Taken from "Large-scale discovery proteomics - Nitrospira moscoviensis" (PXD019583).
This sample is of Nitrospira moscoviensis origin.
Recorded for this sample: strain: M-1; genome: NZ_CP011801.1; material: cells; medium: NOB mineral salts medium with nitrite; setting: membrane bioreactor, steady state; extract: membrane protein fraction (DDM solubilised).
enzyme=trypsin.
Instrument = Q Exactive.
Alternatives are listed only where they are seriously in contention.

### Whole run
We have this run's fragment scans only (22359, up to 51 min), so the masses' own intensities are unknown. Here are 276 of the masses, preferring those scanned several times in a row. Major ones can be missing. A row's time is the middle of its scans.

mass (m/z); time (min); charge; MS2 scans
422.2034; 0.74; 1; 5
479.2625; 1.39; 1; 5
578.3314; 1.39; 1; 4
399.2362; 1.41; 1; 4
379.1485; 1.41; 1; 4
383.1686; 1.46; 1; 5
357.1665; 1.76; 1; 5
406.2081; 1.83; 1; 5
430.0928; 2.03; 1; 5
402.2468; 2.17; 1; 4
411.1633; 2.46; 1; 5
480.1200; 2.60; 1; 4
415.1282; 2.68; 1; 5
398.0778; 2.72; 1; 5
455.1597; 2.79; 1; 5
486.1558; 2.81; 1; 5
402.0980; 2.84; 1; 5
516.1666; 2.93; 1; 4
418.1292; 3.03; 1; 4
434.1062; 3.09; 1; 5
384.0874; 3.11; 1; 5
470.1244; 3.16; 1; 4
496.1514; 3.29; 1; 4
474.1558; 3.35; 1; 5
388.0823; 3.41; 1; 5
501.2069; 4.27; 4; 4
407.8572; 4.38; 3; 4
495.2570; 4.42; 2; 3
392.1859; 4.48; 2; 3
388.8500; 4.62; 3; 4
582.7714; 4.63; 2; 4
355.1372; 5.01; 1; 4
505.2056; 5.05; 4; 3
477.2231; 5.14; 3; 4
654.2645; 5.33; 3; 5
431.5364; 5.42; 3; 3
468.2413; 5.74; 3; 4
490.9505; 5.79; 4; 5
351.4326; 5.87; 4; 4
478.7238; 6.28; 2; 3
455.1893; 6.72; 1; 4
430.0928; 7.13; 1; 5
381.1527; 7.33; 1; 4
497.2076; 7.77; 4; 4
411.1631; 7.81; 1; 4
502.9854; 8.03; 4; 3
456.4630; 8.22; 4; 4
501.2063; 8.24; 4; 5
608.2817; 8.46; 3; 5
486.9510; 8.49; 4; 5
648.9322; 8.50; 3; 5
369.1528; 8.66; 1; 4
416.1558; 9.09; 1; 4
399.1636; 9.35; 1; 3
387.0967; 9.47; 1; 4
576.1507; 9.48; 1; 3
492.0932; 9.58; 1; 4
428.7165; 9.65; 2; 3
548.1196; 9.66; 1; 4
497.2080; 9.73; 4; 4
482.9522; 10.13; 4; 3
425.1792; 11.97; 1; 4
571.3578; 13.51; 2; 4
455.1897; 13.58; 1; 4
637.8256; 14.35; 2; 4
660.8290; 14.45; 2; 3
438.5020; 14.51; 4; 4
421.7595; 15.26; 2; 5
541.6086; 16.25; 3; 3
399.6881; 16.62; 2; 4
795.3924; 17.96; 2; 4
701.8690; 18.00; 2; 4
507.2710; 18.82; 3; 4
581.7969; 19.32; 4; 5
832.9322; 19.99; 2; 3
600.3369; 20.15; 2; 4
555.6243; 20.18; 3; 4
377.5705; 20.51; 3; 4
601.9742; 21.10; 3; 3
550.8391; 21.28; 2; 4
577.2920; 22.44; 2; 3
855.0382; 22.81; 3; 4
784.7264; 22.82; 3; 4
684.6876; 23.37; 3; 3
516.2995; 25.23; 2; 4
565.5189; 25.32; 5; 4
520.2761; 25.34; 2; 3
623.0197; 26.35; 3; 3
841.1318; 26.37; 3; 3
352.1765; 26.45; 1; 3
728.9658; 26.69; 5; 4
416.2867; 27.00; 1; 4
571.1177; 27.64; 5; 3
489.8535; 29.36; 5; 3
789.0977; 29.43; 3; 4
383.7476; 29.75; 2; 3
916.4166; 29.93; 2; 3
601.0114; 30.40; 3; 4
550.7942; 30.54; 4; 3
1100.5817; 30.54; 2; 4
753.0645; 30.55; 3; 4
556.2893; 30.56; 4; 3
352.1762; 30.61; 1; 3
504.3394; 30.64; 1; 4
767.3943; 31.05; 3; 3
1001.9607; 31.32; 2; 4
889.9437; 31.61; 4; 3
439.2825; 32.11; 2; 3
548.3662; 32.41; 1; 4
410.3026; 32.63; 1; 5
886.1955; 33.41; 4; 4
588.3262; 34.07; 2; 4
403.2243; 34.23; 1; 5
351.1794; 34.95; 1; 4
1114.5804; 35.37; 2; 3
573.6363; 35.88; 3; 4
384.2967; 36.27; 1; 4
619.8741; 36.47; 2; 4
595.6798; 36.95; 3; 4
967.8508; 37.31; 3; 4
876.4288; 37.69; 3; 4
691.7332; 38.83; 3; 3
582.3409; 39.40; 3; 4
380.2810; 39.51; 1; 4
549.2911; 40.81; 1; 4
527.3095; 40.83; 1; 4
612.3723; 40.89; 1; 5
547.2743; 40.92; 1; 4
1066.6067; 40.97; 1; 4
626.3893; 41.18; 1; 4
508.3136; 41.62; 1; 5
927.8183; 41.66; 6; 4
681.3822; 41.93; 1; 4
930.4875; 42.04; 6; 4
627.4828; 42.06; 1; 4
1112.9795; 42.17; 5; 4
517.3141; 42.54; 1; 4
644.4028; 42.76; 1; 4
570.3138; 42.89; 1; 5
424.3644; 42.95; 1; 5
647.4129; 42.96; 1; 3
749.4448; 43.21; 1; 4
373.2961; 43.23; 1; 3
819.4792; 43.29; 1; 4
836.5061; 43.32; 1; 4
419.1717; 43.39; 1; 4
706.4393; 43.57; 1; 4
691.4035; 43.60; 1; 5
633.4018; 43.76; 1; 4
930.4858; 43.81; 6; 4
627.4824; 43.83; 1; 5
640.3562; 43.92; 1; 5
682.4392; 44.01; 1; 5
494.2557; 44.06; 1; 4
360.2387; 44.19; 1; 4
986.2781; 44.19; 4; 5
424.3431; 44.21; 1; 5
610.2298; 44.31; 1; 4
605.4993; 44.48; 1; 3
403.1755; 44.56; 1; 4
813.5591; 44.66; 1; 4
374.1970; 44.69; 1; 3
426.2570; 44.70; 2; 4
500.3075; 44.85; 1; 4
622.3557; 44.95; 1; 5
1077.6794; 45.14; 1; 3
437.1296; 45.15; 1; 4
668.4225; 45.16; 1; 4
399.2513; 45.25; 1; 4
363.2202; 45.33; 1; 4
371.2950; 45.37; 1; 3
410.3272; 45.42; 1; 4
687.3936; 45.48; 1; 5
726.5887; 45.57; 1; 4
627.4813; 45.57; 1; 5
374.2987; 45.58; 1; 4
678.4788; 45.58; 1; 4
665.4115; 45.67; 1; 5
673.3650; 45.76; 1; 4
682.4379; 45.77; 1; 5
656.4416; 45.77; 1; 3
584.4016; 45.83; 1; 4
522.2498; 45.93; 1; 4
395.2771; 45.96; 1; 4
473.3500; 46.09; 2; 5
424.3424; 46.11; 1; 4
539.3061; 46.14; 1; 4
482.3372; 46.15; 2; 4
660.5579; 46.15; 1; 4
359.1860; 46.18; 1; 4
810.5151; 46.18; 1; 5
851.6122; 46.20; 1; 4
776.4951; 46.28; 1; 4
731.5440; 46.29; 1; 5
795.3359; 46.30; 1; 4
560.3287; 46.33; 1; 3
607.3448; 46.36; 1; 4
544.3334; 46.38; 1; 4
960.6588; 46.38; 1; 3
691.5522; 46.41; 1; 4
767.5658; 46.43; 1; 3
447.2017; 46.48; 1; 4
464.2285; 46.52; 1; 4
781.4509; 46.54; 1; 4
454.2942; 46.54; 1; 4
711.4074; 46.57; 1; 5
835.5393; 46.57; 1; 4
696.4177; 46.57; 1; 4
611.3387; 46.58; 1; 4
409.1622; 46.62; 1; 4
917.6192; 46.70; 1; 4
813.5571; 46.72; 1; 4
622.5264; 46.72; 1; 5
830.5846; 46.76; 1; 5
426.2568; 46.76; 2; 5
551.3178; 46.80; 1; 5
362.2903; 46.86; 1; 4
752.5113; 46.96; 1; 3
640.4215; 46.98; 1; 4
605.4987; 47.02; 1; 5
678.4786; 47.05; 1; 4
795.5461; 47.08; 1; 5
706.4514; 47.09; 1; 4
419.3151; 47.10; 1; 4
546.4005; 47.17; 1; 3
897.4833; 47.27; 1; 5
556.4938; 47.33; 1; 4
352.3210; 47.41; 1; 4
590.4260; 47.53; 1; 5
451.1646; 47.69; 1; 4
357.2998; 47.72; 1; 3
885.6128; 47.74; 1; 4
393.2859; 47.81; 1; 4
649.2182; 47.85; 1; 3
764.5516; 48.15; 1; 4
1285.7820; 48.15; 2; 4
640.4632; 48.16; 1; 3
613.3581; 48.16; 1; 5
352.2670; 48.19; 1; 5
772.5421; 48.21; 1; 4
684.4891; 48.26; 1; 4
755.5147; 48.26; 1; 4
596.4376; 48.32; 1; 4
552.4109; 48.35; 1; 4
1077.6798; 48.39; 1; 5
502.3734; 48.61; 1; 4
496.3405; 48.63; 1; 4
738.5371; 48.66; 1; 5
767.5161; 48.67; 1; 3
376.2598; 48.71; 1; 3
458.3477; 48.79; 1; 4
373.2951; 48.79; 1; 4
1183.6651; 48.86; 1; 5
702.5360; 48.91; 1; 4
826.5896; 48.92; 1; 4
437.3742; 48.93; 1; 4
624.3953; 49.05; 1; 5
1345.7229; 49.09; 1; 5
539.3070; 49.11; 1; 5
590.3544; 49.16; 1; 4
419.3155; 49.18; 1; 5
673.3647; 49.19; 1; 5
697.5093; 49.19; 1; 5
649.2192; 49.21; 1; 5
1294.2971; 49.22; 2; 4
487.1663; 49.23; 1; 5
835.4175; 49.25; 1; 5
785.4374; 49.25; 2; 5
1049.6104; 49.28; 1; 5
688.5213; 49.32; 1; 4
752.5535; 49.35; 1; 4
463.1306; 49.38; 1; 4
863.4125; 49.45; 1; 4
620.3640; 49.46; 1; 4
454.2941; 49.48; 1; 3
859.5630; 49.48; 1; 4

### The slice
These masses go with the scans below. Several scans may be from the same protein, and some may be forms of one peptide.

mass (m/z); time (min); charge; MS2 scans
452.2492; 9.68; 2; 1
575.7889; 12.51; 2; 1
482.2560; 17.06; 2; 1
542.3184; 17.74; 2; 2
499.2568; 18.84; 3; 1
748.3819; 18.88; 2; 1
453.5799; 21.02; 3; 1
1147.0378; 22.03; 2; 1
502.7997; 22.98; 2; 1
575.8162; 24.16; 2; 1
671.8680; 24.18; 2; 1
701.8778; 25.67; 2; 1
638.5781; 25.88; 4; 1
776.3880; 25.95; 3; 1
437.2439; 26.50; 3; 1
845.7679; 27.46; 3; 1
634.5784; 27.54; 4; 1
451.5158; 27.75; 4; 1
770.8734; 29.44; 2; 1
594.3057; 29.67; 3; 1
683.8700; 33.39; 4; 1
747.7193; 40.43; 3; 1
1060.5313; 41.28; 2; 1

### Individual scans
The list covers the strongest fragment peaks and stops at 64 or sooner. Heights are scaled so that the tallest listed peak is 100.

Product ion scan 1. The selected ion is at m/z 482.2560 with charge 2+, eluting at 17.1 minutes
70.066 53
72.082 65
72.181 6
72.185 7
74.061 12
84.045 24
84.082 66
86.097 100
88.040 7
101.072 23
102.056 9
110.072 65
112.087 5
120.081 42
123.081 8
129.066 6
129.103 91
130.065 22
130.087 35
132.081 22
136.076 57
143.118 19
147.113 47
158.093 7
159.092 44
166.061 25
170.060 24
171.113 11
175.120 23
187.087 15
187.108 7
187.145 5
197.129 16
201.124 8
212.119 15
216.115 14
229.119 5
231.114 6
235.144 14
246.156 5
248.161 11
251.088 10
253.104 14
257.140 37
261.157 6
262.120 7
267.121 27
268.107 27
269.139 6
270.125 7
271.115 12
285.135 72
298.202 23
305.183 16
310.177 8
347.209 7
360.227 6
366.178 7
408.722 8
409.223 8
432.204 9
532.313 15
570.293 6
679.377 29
Leading candidate: FHFGGIGTK (near certain)
Fragment matches: 86.097 [immonium L/I], 129.103 [y1-H2O+], 285.135 [b2+], 84.082 [immonium K-NH3], 110.072 [immonium H], 147.113 [y1+], 120.081 [immonium F], 257.140 [a2+], 130.087 [y1-NH3+], 679.377 [y7+], 267.121 [b2-H2O+], 305.183 [y3+], 532.313 [y6+], 74.061 [immonium T], 248.161 [y2+], 432.204 [b3+], 201.124 [y4-NH3++], 409.223 [y8++ iso1], 408.722 [y8++], 262.120 [int. FGG]

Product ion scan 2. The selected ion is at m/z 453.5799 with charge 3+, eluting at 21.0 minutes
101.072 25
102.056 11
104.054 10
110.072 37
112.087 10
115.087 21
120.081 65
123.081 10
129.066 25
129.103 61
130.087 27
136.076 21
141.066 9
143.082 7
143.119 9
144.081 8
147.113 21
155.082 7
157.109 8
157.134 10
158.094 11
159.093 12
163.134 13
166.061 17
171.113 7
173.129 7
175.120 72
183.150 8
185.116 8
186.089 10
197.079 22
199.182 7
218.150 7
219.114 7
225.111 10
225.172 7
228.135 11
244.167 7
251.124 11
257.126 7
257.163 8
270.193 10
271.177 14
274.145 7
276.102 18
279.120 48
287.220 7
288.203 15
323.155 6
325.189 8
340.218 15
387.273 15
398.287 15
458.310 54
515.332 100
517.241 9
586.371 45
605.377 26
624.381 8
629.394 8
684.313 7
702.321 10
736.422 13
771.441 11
Leading candidate: GAM[+15.9949]IGAAGGAAGGLLR (near certain)
Fragment matches: 515.332 [y5+], 175.120 [y1+], 458.310 [y4+], 586.371 [y6+], 129.066 [b2+], 101.072 [a2+], 276.102 [b3+], 288.203 [y2+], 271.177 [y2-NH3+], 228.135 [int. GGL], 771.441 [y9+], 158.094 [y1-NH3+], 104.054 [immonium M], 112.087 [immonium R-NH3], 186.089 [int. AGG], 702.321 [b9+], 517.241 [b6+], 325.189 [b4-CH4SO+], 157.109 [y1-H2O+], 257.126 [int. GAAG], 684.313 [b9-H2O+]
Further peaks fit a co-eluting peptide: RLKPEMFALVR (3+), giving 270.193 [b2+], 387.273 [y3+], 398.287 [b3+], 605.377 [y5+], 624.381 [b5+], 736.422 [y6+]

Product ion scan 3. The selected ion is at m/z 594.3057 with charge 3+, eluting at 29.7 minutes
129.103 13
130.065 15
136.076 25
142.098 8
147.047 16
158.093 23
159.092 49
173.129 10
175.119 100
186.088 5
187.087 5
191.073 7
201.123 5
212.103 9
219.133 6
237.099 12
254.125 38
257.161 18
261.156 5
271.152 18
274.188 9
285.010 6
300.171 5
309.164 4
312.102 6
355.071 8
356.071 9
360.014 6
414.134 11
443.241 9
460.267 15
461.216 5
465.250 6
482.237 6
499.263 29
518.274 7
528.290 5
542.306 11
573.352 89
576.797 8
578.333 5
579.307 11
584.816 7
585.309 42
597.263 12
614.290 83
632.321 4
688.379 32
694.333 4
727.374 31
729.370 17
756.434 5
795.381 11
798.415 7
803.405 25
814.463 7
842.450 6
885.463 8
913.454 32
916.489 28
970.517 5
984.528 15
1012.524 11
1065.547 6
Leading candidate: NATTLRETVTDFWAR (very likely)
Fragment matches: 175.119 [y1+], 159.092 [immonium W], 158.093 [a2+], 579.307 [y4+], 795.381 [y6+], 798.415 [y13++], 186.088 [b2+], 694.333 [y5+]

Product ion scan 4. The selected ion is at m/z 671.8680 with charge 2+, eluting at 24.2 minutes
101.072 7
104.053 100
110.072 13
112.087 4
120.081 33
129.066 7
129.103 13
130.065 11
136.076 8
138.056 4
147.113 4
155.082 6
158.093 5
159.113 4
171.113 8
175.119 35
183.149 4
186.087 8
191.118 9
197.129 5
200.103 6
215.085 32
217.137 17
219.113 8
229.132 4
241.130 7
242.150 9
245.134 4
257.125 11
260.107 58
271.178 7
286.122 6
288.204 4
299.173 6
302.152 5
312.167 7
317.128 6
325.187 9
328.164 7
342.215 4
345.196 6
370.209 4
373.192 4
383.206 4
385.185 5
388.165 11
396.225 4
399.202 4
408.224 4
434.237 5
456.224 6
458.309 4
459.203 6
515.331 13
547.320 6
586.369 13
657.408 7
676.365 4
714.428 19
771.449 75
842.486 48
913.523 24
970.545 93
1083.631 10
Against scan 2, the neutral mass is about 16.00 Da lighter. The peaks in common include scan 2's b2+, y1+, y2+, y4+, y5+, y6+ and y9+. Shifted by that mass: that scan's b3+ to 260.107.
Leading candidate: GAMIGAAGGAAGGLLR (near certain)
Fragment matches: 104.053 [immonium M], 970.545 [y12+], 771.449 [y9+], 260.107 [b3+], 842.486 [y10+], 175.119 [y1+], 913.523 [y11+], 714.428 [y8+], 217.137 [int. MI-CO], 515.331 [y5+], 586.369 [y6+], 257.125 [int. GAAG], 1083.631 [y13+], 242.150 [int. IGA], 171.113 [int. IG], 186.087 [int. AGG], 129.066 [b2+], 271.178 [y2-NH3+], 657.408 [y7+], 101.072 [a2+], 345.196 [a4+], 200.103 [int. GAA], 299.173 [int. AGGL], 302.152 [int. MIG], 158.093 [y1-NH3+], 373.192 [b4+], 288.204 [y2+], 458.309 [y4+], 245.134 [int. MI], 112.087 [immonium R-NH3]

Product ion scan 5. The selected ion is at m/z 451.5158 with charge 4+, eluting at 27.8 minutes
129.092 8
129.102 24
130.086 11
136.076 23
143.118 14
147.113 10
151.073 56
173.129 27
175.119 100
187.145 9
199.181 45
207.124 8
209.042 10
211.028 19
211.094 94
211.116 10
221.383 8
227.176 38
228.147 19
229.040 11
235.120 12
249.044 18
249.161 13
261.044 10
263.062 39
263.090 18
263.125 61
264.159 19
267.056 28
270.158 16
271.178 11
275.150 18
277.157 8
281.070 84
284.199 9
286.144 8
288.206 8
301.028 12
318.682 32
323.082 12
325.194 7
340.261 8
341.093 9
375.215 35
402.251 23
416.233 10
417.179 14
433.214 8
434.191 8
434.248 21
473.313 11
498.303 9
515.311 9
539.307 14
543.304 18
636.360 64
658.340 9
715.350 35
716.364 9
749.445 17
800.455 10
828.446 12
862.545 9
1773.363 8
Leading candidate: ARFPADGLLLLPHGVAR (near certain)
Fragment matches: 175.119 [y1+], 636.360 [y6+], 715.350 [b7+], 375.215 [b3+], 318.682 [y6++], 402.251 [y4+], 228.147 [b2+], 543.304 [b5+], 749.445 [y7+], 270.158 [y5++], 539.307 [y5+], 828.446 [b8+], 211.116 [b2-NH3+], 658.340 [b6+], 515.311 [a5+], 284.199 [int. GLL], 340.261 [int. LLL]

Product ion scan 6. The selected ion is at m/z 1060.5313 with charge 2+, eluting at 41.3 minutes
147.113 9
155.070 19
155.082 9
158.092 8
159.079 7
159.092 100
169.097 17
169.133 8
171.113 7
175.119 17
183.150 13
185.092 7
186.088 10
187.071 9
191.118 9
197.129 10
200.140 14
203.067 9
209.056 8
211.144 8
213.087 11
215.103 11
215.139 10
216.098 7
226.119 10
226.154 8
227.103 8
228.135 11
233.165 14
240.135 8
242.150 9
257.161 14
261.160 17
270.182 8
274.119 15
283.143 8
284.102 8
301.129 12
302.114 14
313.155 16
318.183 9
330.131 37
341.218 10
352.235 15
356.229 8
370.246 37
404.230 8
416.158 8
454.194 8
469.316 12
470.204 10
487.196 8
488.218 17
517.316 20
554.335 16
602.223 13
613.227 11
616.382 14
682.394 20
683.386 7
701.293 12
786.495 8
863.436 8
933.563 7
Leading candidate: VDDWNASSFGFLVGAKLFF (very likely)
Fragment matches: 159.092 [immonium W], 370.246 [int. GAKL], 330.131 [b3+], 682.394 [y6+], 554.335 [y4+], 313.155 [y2+], 257.161 [int. GAK], 701.293 [b6+], 228.135 [int. VGA], 613.227 [b5-NH3+], 215.103 [b2+], 341.218 [int. LVGA], 318.183 [int. GFL], 356.229 [int. VGAK], 270.182 [int. LVG], 416.158 [int. DWN], 487.196 [int. DWNA]

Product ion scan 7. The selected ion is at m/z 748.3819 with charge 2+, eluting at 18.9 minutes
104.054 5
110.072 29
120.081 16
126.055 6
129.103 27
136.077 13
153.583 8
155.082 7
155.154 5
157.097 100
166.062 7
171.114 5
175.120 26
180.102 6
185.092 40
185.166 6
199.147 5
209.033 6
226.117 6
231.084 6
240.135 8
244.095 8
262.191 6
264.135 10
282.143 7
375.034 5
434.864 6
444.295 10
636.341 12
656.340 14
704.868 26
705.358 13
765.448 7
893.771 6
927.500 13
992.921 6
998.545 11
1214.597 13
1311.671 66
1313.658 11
Leading candidate: SPPSEAYKQFVSR (near certain)
Fragment matches: 157.097 [a2+], 1311.671 [y11+], 185.092 [b2+], 175.120 [y1+], 704.868 [y12++], 120.081 [immonium F], 656.340 [y11++], 927.500 [y7+], 1214.597 [y10+], 136.077 [immonium Y], 636.341 [y5+], 998.545 [y8+], 264.135 [b3-H2O+], 282.143 [b3+]

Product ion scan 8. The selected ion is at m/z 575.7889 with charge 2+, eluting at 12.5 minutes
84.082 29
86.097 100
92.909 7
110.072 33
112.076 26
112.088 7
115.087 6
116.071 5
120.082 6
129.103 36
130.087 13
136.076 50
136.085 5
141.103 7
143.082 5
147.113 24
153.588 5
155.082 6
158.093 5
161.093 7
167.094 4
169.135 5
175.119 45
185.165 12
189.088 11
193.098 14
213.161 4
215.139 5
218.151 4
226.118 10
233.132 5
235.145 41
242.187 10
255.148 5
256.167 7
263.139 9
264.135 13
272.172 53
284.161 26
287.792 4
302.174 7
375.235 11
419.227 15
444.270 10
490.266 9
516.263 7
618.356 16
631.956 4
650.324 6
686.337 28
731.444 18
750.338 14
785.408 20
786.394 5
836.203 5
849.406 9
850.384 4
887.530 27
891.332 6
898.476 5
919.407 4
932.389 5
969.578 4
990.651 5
Leading candidate: STIVSM[+15.9949]GFHR (near certain)
Fragment matches: 86.097 [immonium L/I], 175.119 [y1+], 110.072 [immonium H], 686.337 [y6-CH4SO+], 284.161 [b3-H2O+], 785.408 [y7-CH4SO+], 750.338 [y6+], 189.088 [b2+], 849.406 [y7+], 516.263 [y4+], 112.088 [immonium R-NH3], 302.174 [b3+], 161.093 [a2+], 120.082 [immonium F], 158.093 [y1-NH3+]

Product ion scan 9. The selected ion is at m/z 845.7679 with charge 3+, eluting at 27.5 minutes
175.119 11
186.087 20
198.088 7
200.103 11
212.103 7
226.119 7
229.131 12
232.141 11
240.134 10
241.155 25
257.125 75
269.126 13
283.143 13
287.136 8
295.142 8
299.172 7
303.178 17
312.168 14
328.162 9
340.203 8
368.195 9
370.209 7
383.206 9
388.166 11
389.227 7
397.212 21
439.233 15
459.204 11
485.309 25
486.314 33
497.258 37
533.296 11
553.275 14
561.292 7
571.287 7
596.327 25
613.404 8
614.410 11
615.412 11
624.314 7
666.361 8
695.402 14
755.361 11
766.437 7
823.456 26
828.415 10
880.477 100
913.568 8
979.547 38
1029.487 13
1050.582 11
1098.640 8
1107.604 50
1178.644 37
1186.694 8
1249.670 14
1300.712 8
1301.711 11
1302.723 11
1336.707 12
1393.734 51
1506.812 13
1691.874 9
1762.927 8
Leading candidate: AGQMAGGTVAGGAIGSAAGAVGGAVVGHAGR (near certain)
Fragment matches: 880.477 [y10+], 257.125 [b3+], 1393.734 [y17+], 1107.604 [y13+], 979.547 [y11+], 497.258 [y5+], 1178.644 [y14+], 823.456 [y9+], 596.327 [y6+], 186.087 [int. GQ], 303.178 [y3+], 695.402 [y7+], 1249.670 [y15+], 1029.487 [b13+], 1506.812 [y18+], 1336.707 [y16+], 229.131 [a3+], 1050.582 [y12+], 755.361 [b9-H2O+], 388.166 [b4+], 459.204 [b5+], 175.119 [y1+], 200.103 [int. AAG], 232.141 [y2+], 287.136 [int. AGGT], 1762.927 [y22+], 766.437 [y8+], 299.172 [int. GGAI]

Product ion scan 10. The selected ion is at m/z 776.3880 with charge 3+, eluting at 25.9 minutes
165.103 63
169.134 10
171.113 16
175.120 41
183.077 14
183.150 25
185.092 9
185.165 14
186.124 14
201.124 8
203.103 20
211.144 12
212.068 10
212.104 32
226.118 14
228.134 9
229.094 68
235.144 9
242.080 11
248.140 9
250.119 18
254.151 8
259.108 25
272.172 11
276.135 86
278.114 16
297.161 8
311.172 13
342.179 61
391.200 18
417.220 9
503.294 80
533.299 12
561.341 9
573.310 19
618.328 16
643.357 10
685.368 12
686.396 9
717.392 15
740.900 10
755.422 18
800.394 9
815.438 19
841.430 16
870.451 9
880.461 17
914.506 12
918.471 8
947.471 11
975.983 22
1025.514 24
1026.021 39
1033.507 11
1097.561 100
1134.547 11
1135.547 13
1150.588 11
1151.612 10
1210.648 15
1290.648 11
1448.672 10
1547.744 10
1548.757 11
Leading candidate: FQVGPDSDRTAGTLYVDGGTIR selected as M+2 (very likely)
Fragment matches: 276.135 [b2+], 503.294 [y5+], 175.120 [y1+], 1026.021 [y20++ iso1], 259.108 [b2-NH3+], 1025.514 [y20++], 975.983 [y19++], 880.461 [y8+], 618.328 [y6+], 841.430 [y16++], 717.392 [y7+], 186.124 [y3-H2O++], 947.471 [y18++], 1151.612 [y11+], 248.140 [a2+], 254.151 [int. VGP]

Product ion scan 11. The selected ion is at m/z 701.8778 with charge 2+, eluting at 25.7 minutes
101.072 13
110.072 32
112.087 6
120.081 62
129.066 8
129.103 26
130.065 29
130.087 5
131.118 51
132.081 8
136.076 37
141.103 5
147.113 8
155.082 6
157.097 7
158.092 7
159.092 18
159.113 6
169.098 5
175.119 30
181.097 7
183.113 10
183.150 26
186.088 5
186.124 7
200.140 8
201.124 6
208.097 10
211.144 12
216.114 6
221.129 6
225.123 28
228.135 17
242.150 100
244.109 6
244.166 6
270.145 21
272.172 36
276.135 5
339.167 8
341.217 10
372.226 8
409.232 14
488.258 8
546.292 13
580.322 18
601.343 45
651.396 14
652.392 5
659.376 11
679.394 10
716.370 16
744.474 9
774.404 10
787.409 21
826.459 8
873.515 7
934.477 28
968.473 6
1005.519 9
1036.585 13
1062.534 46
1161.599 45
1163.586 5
Leading candidate: LQVGAFADIQNAR (near certain)
Fragment matches: 242.150 [b2+], 120.081 [immonium F], 1062.534 [y10+], 1161.599 [y11+], 601.343 [y5+], 175.119 [y1+], 225.123 [b2-NH3+], 934.477 [y8+], 129.103 [int. VG-CO], 787.409 [y7+], 228.135 [int. QV], 716.370 [y6+], 101.072 [immonium Q], 341.217 [b3+], 1005.519 [y9+], 200.140 [int. QV-CO], 488.258 [y4+], 129.066 [int. GA], 158.092 [y1-NH3+], 157.097 [int. VG], 112.087 [immonium R-NH3], 276.135 [int. GAF], 186.088 [int. NA]

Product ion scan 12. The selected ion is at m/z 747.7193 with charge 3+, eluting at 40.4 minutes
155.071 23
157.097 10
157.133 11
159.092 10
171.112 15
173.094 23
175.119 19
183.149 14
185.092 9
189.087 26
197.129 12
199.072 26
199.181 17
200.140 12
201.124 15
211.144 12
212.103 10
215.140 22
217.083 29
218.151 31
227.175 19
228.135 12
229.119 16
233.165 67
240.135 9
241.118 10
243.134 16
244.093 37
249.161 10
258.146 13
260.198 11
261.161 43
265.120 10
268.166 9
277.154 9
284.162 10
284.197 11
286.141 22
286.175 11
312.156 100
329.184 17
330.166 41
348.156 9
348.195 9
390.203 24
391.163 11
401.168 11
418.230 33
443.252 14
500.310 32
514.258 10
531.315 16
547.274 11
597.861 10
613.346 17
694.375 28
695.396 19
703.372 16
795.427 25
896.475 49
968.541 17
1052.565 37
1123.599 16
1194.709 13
Leading candidate: DTLIDGIDQFAGVTTYLAEAK (near certain)
Fragment matches: 312.156 [b3-H2O+], 896.475 [y8+], 330.166 [b3+], 1052.565 [y10+], 418.230 [y4+], 218.151 [y2+], 217.083 [b2+], 694.375 [y6+], 199.072 [b2-H2O+], 189.087 [a2+], 795.427 [y7+], 286.141 [int. IDG], 329.184 [y3-H2O+], 1123.599 [y11+], 531.315 [y5+], 201.124 [y2-NH3+], 443.252 [b4+], 258.146 [int. GVT], 228.135 [int. AGV], 200.140 [y2-H2O+], 401.168 [int. DGID], 391.163 [int. DQF], 348.195 [int. YLA], 240.135 [int. GVT-H2O]

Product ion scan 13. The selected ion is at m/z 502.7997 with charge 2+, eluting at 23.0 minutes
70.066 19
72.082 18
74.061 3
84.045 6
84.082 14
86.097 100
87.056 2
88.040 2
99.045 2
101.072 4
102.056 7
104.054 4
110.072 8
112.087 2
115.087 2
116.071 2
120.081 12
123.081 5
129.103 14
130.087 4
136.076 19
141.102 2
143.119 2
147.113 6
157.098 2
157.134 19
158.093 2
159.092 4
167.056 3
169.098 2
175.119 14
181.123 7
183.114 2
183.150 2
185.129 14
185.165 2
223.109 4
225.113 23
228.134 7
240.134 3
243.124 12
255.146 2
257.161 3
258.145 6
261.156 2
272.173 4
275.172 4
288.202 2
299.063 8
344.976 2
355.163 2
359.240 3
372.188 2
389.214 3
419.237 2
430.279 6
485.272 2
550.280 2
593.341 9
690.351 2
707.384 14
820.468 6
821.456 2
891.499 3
Leading candidate: LAINYAALR (near certain)
Fragment matches: 86.097 [immonium L/I], 157.134 [a2+], 136.076 [immonium Y], 175.119 [y1+], 185.129 [b2+], 707.384 [y6+], 593.341 [y5+], 228.134 [int. IN], 430.279 [y4+], 820.468 [y7+], 891.499 [y8+], 359.240 [y3+], 690.351 [y6-NH3+], 112.087 [immonium R-NH3], 158.093 [y1-NH3+], 288.202 [y2+], 87.056 [immonium N]

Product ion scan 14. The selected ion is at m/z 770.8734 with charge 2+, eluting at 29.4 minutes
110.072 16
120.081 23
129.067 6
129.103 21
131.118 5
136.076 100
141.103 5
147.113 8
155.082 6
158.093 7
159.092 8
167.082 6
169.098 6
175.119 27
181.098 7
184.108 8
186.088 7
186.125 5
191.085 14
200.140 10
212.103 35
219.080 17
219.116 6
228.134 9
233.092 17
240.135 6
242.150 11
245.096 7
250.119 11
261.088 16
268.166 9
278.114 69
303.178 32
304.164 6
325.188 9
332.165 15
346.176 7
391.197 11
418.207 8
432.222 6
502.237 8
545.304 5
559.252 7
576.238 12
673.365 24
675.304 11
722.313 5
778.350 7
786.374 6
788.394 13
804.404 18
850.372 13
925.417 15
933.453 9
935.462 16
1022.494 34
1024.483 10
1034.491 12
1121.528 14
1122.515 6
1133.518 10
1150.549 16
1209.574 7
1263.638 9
Leading candidate: YNLQSFIVRDDNG (near certain)
Fragment matches: 136.076 [immonium Y], 278.114 [b2+], 1022.494 [y9+], 120.081 [immonium F], 261.088 [b2-NH3+], 1150.549 [y10+], 935.462 [y8+], 788.394 [y7+], 576.238 [y5+], 675.304 [y6+], 391.197 [b3+], 250.119 [a2+], 242.150 [int. LQ], 1133.518 [y10-NH3+], 200.140 [int. NL-CO], 1263.638 [y11+], 228.134 [int. NL], 502.237 [b4-NH3+]

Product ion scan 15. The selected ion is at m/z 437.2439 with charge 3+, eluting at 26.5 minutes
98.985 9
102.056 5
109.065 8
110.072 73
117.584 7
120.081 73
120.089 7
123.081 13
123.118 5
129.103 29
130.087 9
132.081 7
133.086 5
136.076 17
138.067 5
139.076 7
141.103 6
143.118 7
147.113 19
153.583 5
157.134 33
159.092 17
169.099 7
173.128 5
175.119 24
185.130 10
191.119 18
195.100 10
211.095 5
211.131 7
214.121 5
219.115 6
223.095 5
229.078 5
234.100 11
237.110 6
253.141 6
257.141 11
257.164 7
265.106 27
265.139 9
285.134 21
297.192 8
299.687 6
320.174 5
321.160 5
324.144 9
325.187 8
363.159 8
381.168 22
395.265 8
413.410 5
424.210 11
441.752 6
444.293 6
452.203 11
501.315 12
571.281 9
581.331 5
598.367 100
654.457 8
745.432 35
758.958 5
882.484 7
Leading candidate: LAGWHFPGGIVR (near certain)
Fragment matches: 598.367 [y6+], 110.072 [immonium H], 120.081 [immonium F], 745.432 [y7+], 157.134 [a2+], 175.119 [y1+], 381.168 [int. GWH], 285.134 [int. HF], 159.092 [immonium W], 501.315 [y5+], 452.203 [int. AGWH], 257.141 [int. HF-CO], 185.130 [b2+], 324.144 [int. WH], 325.187 [int. PGGI], 257.164 [y2-NH3+], 444.293 [y4+], 441.752 [y8++], 299.687 [y6++]

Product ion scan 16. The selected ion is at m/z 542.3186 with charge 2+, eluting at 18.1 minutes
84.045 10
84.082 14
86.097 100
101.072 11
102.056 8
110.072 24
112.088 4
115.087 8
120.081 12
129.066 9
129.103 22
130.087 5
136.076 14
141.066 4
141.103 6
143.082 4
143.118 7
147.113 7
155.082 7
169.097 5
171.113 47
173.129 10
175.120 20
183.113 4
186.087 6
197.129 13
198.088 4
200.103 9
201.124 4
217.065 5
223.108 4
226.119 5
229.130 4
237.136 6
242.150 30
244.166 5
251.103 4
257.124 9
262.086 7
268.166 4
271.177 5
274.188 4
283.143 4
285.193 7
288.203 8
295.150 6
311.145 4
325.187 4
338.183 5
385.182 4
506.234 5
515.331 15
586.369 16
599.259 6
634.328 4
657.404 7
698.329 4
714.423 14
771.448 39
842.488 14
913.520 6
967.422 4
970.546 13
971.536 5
Against scan 4, the neutral mass is about 259.10 Da lighter. Shared peaks include scan 4's y5+, y6+, y7+, y8+, y9+, y10+, y11+ and y12+.
Leading candidate: IGAAGGAAGGLLR (near certain)
Fragment matches: 86.097 [immonium L/I], 171.113 [b2+], 771.448 [y9+], 242.150 [b3+], 175.120 [y1+], 586.369 [y6+], 515.331 [y5+], 842.488 [y10+], 714.423 [y8+], 970.546 [y12+], 101.072 [int. GA-CO], 257.124 [int. GAAG], 129.066 [int. GA], 200.103 [int. GAA], 115.087 [int. AA-CO], 288.203 [y2+], 657.404 [y7+], 143.118 [a2+], 186.087 [int. AGG], 913.520 [y11+], 271.177 [y2-NH3+], 143.082 [int. AA], 112.088 [immonium R-NH3]

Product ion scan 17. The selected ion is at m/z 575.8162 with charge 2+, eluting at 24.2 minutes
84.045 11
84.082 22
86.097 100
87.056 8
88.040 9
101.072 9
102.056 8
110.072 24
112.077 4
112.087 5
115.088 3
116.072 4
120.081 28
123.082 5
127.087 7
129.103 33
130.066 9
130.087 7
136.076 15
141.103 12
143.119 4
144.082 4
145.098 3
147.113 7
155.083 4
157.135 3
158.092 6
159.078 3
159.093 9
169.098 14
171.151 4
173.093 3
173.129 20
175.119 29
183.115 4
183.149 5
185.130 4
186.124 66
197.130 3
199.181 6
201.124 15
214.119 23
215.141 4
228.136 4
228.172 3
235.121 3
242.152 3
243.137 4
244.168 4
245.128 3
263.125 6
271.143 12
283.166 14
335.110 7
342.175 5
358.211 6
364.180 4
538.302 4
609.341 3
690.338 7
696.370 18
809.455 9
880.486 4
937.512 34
Leading candidate: NVGAISAYLSR (near certain)
Fragment matches: 86.097 [immonium L/I], 186.124 [a2+], 937.512 [y9+], 175.119 [y1+], 214.119 [b2+], 173.129 [int. IS-CO], 696.370 [y6+], 136.076 [immonium Y], 201.124 [int. IS], 271.143 [b3+], 809.455 [y7+], 87.056 [a1+], 358.211 [y3-NH3+], 158.092 [y1-NH3+], 112.087 [immonium R-NH3], 342.175 [b4+], 538.302 [y4+], 880.486 [y8+], 183.115 [int. IS-H2O], 185.130 [int. AI], 228.136 [int. VGA], 245.128 [y2-NH3+], 609.341 [y5+], 157.135 [int. AI-CO], 159.078 [int. SA], 242.152 [int. GAI]

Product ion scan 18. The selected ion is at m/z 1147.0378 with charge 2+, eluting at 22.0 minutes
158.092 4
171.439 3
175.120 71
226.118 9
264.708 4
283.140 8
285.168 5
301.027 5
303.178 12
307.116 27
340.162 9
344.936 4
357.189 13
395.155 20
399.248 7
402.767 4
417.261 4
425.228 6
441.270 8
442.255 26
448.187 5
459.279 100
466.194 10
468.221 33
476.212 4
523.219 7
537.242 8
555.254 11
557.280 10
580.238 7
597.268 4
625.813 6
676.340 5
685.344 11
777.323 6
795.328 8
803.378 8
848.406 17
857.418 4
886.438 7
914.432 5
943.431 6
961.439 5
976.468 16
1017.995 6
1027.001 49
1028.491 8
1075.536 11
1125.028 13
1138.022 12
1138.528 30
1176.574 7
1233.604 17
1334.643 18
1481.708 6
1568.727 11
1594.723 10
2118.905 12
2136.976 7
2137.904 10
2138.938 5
Leading candidate: unassigned

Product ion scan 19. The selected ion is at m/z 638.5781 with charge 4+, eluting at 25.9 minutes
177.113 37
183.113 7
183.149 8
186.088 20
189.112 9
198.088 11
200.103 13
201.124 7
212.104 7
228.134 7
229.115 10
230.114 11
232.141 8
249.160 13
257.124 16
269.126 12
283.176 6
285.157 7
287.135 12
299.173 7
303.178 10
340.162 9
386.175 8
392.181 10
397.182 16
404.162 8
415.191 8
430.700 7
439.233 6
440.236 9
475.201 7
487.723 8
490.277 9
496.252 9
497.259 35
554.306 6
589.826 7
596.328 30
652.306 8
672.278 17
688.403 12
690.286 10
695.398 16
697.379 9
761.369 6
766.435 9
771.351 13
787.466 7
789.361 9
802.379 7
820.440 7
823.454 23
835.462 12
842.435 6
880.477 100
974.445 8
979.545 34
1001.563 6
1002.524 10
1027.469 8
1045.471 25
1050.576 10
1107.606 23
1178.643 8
Relative to scan 9, the neutral mass is about 16.00 Da heavier. Shared peaks include that scan's y7+, y8+, y9+, y10+, y11+, y12+, y13+ and y14+. Shifted by that mass: that scan's b4+ to 404.162, b5+ to 475.201, b13+ to 1045.471.
Leading candidate: AGQM[+15.9949]AGGTVAGGAIGSAAGAVGGAVVGHAGR (near certain)
Fragment matches: 880.477 [y10+], 497.259 [y5+], 979.545 [y11+], 596.328 [y6+], 1045.471 [b13+], 823.454 [y9+], 1107.606 [y13+], 186.088 [int. GQ], 672.278 [b8-H2O+], 695.398 [y7+], 257.124 [b3+], 200.103 [int. AAG], 771.351 [b9-H2O+], 287.135 [int. AGGT], 230.114 [int. SAA], 1050.576 [y12+], 303.178 [y3+], 690.286 [b8+], 789.361 [b9+], 340.162 [b4-CH4SO+], 766.435 [y8+], 490.277 [y11++], 440.236 [y4+], 1027.469 [b13-H2O+], 404.162 [b4+], 1178.643 [y14+], 232.141 [y2+], 974.445 [b12+], 212.104 [int. SAA-H2O], 299.173 [int. GGAI], 183.113 [int. TV-H2O], 285.157 [int. VAGG], 475.201 [b5+], 201.124 [int. TV], 589.826 [y14++], 228.134 [int. VAG], 554.306 [y13++], 761.369 [a9+]

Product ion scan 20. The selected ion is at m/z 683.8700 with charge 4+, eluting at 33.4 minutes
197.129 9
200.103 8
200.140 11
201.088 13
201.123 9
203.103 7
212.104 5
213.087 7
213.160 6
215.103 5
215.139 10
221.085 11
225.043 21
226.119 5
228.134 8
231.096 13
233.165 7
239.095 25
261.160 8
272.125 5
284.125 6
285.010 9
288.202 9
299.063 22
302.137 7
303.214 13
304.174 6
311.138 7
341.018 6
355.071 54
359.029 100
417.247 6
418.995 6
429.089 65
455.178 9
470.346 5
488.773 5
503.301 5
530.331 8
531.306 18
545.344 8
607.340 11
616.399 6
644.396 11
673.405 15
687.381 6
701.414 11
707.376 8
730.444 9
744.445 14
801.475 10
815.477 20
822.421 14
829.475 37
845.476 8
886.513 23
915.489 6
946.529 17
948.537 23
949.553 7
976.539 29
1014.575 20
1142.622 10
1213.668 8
Leading candidate: FRVQIGQFLTEAEAQQAAAQLERK (near certain)
Fragment matches: 829.475 [b7+], 976.539 [b8+], 886.513 [y8+], 815.477 [y7+], 1014.575 [y9+], 531.306 [b4+], 673.405 [y5+], 822.421 [y15++], 744.445 [y6+], 303.214 [y2+], 607.340 [y11++], 701.414 [b6+], 644.396 [b5+], 1142.622 [y10+], 801.475 [a7+], 707.376 [y13++], 545.344 [y4+], 1213.668 [y11+], 302.137 [int. TEA], 616.399 [a5+], 284.125 [int. TEA-H2O], 304.174 [b2+], 488.773 [b8++], 272.125 [int. AEA]

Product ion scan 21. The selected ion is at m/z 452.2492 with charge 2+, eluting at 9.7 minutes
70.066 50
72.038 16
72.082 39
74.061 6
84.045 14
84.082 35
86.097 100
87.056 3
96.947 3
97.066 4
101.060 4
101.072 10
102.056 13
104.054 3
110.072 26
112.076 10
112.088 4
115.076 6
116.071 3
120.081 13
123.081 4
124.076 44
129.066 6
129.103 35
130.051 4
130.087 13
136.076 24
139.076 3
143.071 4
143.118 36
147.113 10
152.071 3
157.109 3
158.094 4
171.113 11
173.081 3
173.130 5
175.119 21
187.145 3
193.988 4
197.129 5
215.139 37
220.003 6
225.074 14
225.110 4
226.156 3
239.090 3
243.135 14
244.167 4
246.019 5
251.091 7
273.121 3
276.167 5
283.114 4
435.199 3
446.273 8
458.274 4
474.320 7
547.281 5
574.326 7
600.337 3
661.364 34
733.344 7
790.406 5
Leading candidate: LESGAGITR (near certain)
Fragment matches: 86.097 [immonium L/I], 215.139 [a2+], 661.364 [y7+], 175.119 [y1+], 243.135 [b2+], 84.045 [immonium E-H2O], 102.056 [immonium E], 446.273 [y4+], 574.326 [y6+], 74.061 [immonium T], 276.167 [y2+], 790.406 [y8+], 112.088 [immonium R-NH3], 158.094 [y1-NH3+], 157.109 [y1-H2O+], 273.121 [int. SGAG]

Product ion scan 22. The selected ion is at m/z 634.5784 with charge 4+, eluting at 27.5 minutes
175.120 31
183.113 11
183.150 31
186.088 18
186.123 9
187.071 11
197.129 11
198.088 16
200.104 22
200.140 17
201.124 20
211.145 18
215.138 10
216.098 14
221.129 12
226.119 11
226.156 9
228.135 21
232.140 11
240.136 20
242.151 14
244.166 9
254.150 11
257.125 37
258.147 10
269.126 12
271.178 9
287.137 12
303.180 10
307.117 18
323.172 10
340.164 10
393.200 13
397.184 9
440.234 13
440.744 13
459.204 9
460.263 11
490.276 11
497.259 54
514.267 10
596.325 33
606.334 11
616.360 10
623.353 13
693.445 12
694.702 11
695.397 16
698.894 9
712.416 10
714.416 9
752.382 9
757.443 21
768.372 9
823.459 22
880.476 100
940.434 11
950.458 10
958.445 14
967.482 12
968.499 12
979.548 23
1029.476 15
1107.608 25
The same neutral mass as scan 9, at another charge and at about the same time. Recurring here: scan 9's y3+, y5+, y6+, y7+, y9+, y10+, y11+ and y13+.
Leading candidate: AGQMAGGTVAGGAIGSAAGAVGGAVVGHAGR (near certain)
Fragment matches: 880.476 [y10+], 497.259 [y5+], 257.125 [b3+], 596.325 [y6+], 175.120 [y1+], 1107.608 [y13+], 979.548 [y11+], 823.459 [y9+], 200.104 [int. AAG], 228.135 [int. VAG], 201.124 [int. TV], 240.136 [int. GTV-H2O], 186.088 [int. GQ], 198.088 [int. GGT-H2O], 695.397 [y7+], 1029.476 [b13+], 242.151 [int. GAI], 958.445 [b12+], 216.098 [int. GGT], 440.744 [y10++], 440.234 [y4+], 287.137 [int. AGGT], 183.113 [int. TV-H2O], 490.276 [y11++], 232.140 [y2+], 940.434 [b12-H2O+], 258.147 [int. GTV], 303.180 [y3+], 459.204 [b5+]

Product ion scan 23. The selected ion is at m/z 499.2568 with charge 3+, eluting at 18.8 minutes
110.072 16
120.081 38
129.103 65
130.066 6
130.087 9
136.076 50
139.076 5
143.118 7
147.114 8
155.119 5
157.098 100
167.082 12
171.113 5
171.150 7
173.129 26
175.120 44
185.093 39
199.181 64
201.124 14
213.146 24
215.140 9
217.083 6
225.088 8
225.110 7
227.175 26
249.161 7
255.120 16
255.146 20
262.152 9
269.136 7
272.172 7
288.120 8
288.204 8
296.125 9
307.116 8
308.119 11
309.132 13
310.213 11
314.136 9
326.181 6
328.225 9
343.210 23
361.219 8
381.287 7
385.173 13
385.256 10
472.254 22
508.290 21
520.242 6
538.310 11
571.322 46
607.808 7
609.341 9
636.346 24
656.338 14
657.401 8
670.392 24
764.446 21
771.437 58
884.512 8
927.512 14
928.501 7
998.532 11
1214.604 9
Same neutral mass as scan 7, at another charge and at about the same time. Recurring here: that scan's b2+, y1+, y5+, y7+, y8+, y10+ and y11++.
Leading candidate: SPPSEAYKQFVSR (near certain)
Fragment matches: 157.098 [a2+], 136.076 [immonium Y], 175.120 [y1+], 185.093 [b2+], 120.081 [immonium F], 636.346 [y5+], 343.210 [y3-H2O+], 764.446 [y6+], 508.290 [y4+], 656.338 [y11++], 927.512 [y7+], 385.173 [int. PSEA], 167.082 [b2-H2O+], 998.532 [y8+], 262.152 [y2+], 296.125 [int. PSE-H2O], 1214.604 [y10+], 314.136 [int. PSE], 288.120 [int. SEA], 361.219 [y3+], 607.808 [y10++]

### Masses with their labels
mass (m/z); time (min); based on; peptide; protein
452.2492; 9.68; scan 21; LESGAGITR; Transmembrane protein (A0A0K2G7D0)
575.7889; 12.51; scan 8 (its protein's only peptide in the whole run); STIVSM[+15.9949]GFHR; HTH luxR-type domain-containing protein (A0A0K2GBB2) (rests on one peptide)
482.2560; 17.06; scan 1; FHFGGIGTK; Peroxiredoxin family protein (A0A0K2GJU5)
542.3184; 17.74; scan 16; IGAAGGAAGGLLR; Glycine-zipper-containing OmpA-like membrane domain-containing protein (A0A0K2GD29)
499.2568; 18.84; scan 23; SPPSEAYKQFVSR; Glycine-zipper-containing OmpA-like membrane domain-containing protein (A0A0K2GD29)
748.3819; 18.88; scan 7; SPPSEAYKQFVSR; Glycine-zipper-containing OmpA-like membrane domain-containing protein (A0A0K2GD29)
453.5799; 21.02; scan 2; GAM[+15.9949]IGAAGGAAGGLLR; Glycine-zipper-containing OmpA-like membrane domain-containing protein (A0A0K2GD29)
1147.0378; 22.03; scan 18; unknown; -
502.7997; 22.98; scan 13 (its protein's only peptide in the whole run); LAINYAALR; Uncharacterized protein (A0A0K2GAR3) (rests on one peptide)
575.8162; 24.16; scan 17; NVGAISAYLSR; dxs
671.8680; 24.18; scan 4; GAMIGAAGGAAGGLLR; Glycine-zipper-containing OmpA-like membrane domain-containing protein (A0A0K2GD29)
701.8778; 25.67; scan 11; LQVGAFADIQNAR; rlpA
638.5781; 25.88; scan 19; AGQM[+15.9949]AGGTVAGGAIGSAAGAVGGAVVGHAGR; Glycine-zipper-containing OmpA-like membrane domain-containing protein (A0A0K2GD29)
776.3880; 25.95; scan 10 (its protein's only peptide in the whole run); FQVGPDSDRTAGTLYVDGGTIR selected as M+2; Uncharacterized protein (A0A0K2GAR3) (rests on one peptide)
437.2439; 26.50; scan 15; LAGWHFPGGIVR; Putative CRISPR-associated protein Cas8a1/Csx13 (A0A0K2GAE4)
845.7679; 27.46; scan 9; AGQMAGGTVAGGAIGSAAGAVGGAVVGHAGR; Glycine-zipper-containing OmpA-like membrane domain-containing protein (A0A0K2GD29)
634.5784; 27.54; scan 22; AGQMAGGTVAGGAIGSAAGAVGGAVVGHAGR; Glycine-zipper-containing OmpA-like membrane domain-containing protein (A0A0K2GD29)
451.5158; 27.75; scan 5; ARFPADGLLLLPHGVAR; Transmembrane protein (A0A0K2G7D0)
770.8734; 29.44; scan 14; YNLQSFIVRDDNG; rlpA
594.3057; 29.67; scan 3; NATTLRETVTDFWAR; Putative CRISPR-associated protein Cas8a1/Csx13 (A0A0K2GAE4)
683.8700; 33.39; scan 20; FRVQIGQFLTEAEAQQAAAQLERK; rlpA
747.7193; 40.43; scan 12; DTLIDGIDQFAGVTTYLAEAK; Peroxiredoxin family protein (A0A0K2GJU5)
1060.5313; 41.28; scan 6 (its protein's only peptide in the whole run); VDDWNASSFGFLVGAKLFF; Outer membrane protein beta-barrel domain-containing protein (A0A0K2G798) (rests on one peptide)

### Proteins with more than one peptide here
- Scans 1 and 12: 2 peptides of Peroxiredoxin family protein (NITMOv2_4518, A0A0K2GJU5). These scans cover residues 97-105 and 148-168 of its 176 residues.
- Scans 2, 4, 7, 9, 16, 19, 22 and 23: 4 peptides of Glycine-zipper-containing OmpA-like membrane domain-containing protein (NITMOv2_2440, A0A0K2GD29). These scans cover residues 77-123 and 129-141 of its 154 residues.
- Scans 3 and 15: 2 peptides of Putative CRISPR-associated protein Cas8a1/Csx13 (NITMOv2_1505, A0A0K2GAE4). These scans cover residues 151-162 and 426-440 of its 503 residues.
- Scans 5 and 21: 2 peptides of Transmembrane protein (NITMOv2_0427, A0A0K2G7D0). These scans cover residues 54-70 and 199-207 of its 207 residues.
- Scans 10 and 13: 2 peptides of Uncharacterized protein (NITMOv2_1264, A0A0K2GAR3). These scans cover residues 142-163 and 212-220 of its 273 residues.
- Scans 11, 14 and 20: 3 peptides of Probable endolytic peptidoglycan transglycosylase RlpA (rlpA, A0A0K2GDM7). These scans cover residues 150-162 and 188-224 of its 224 residues.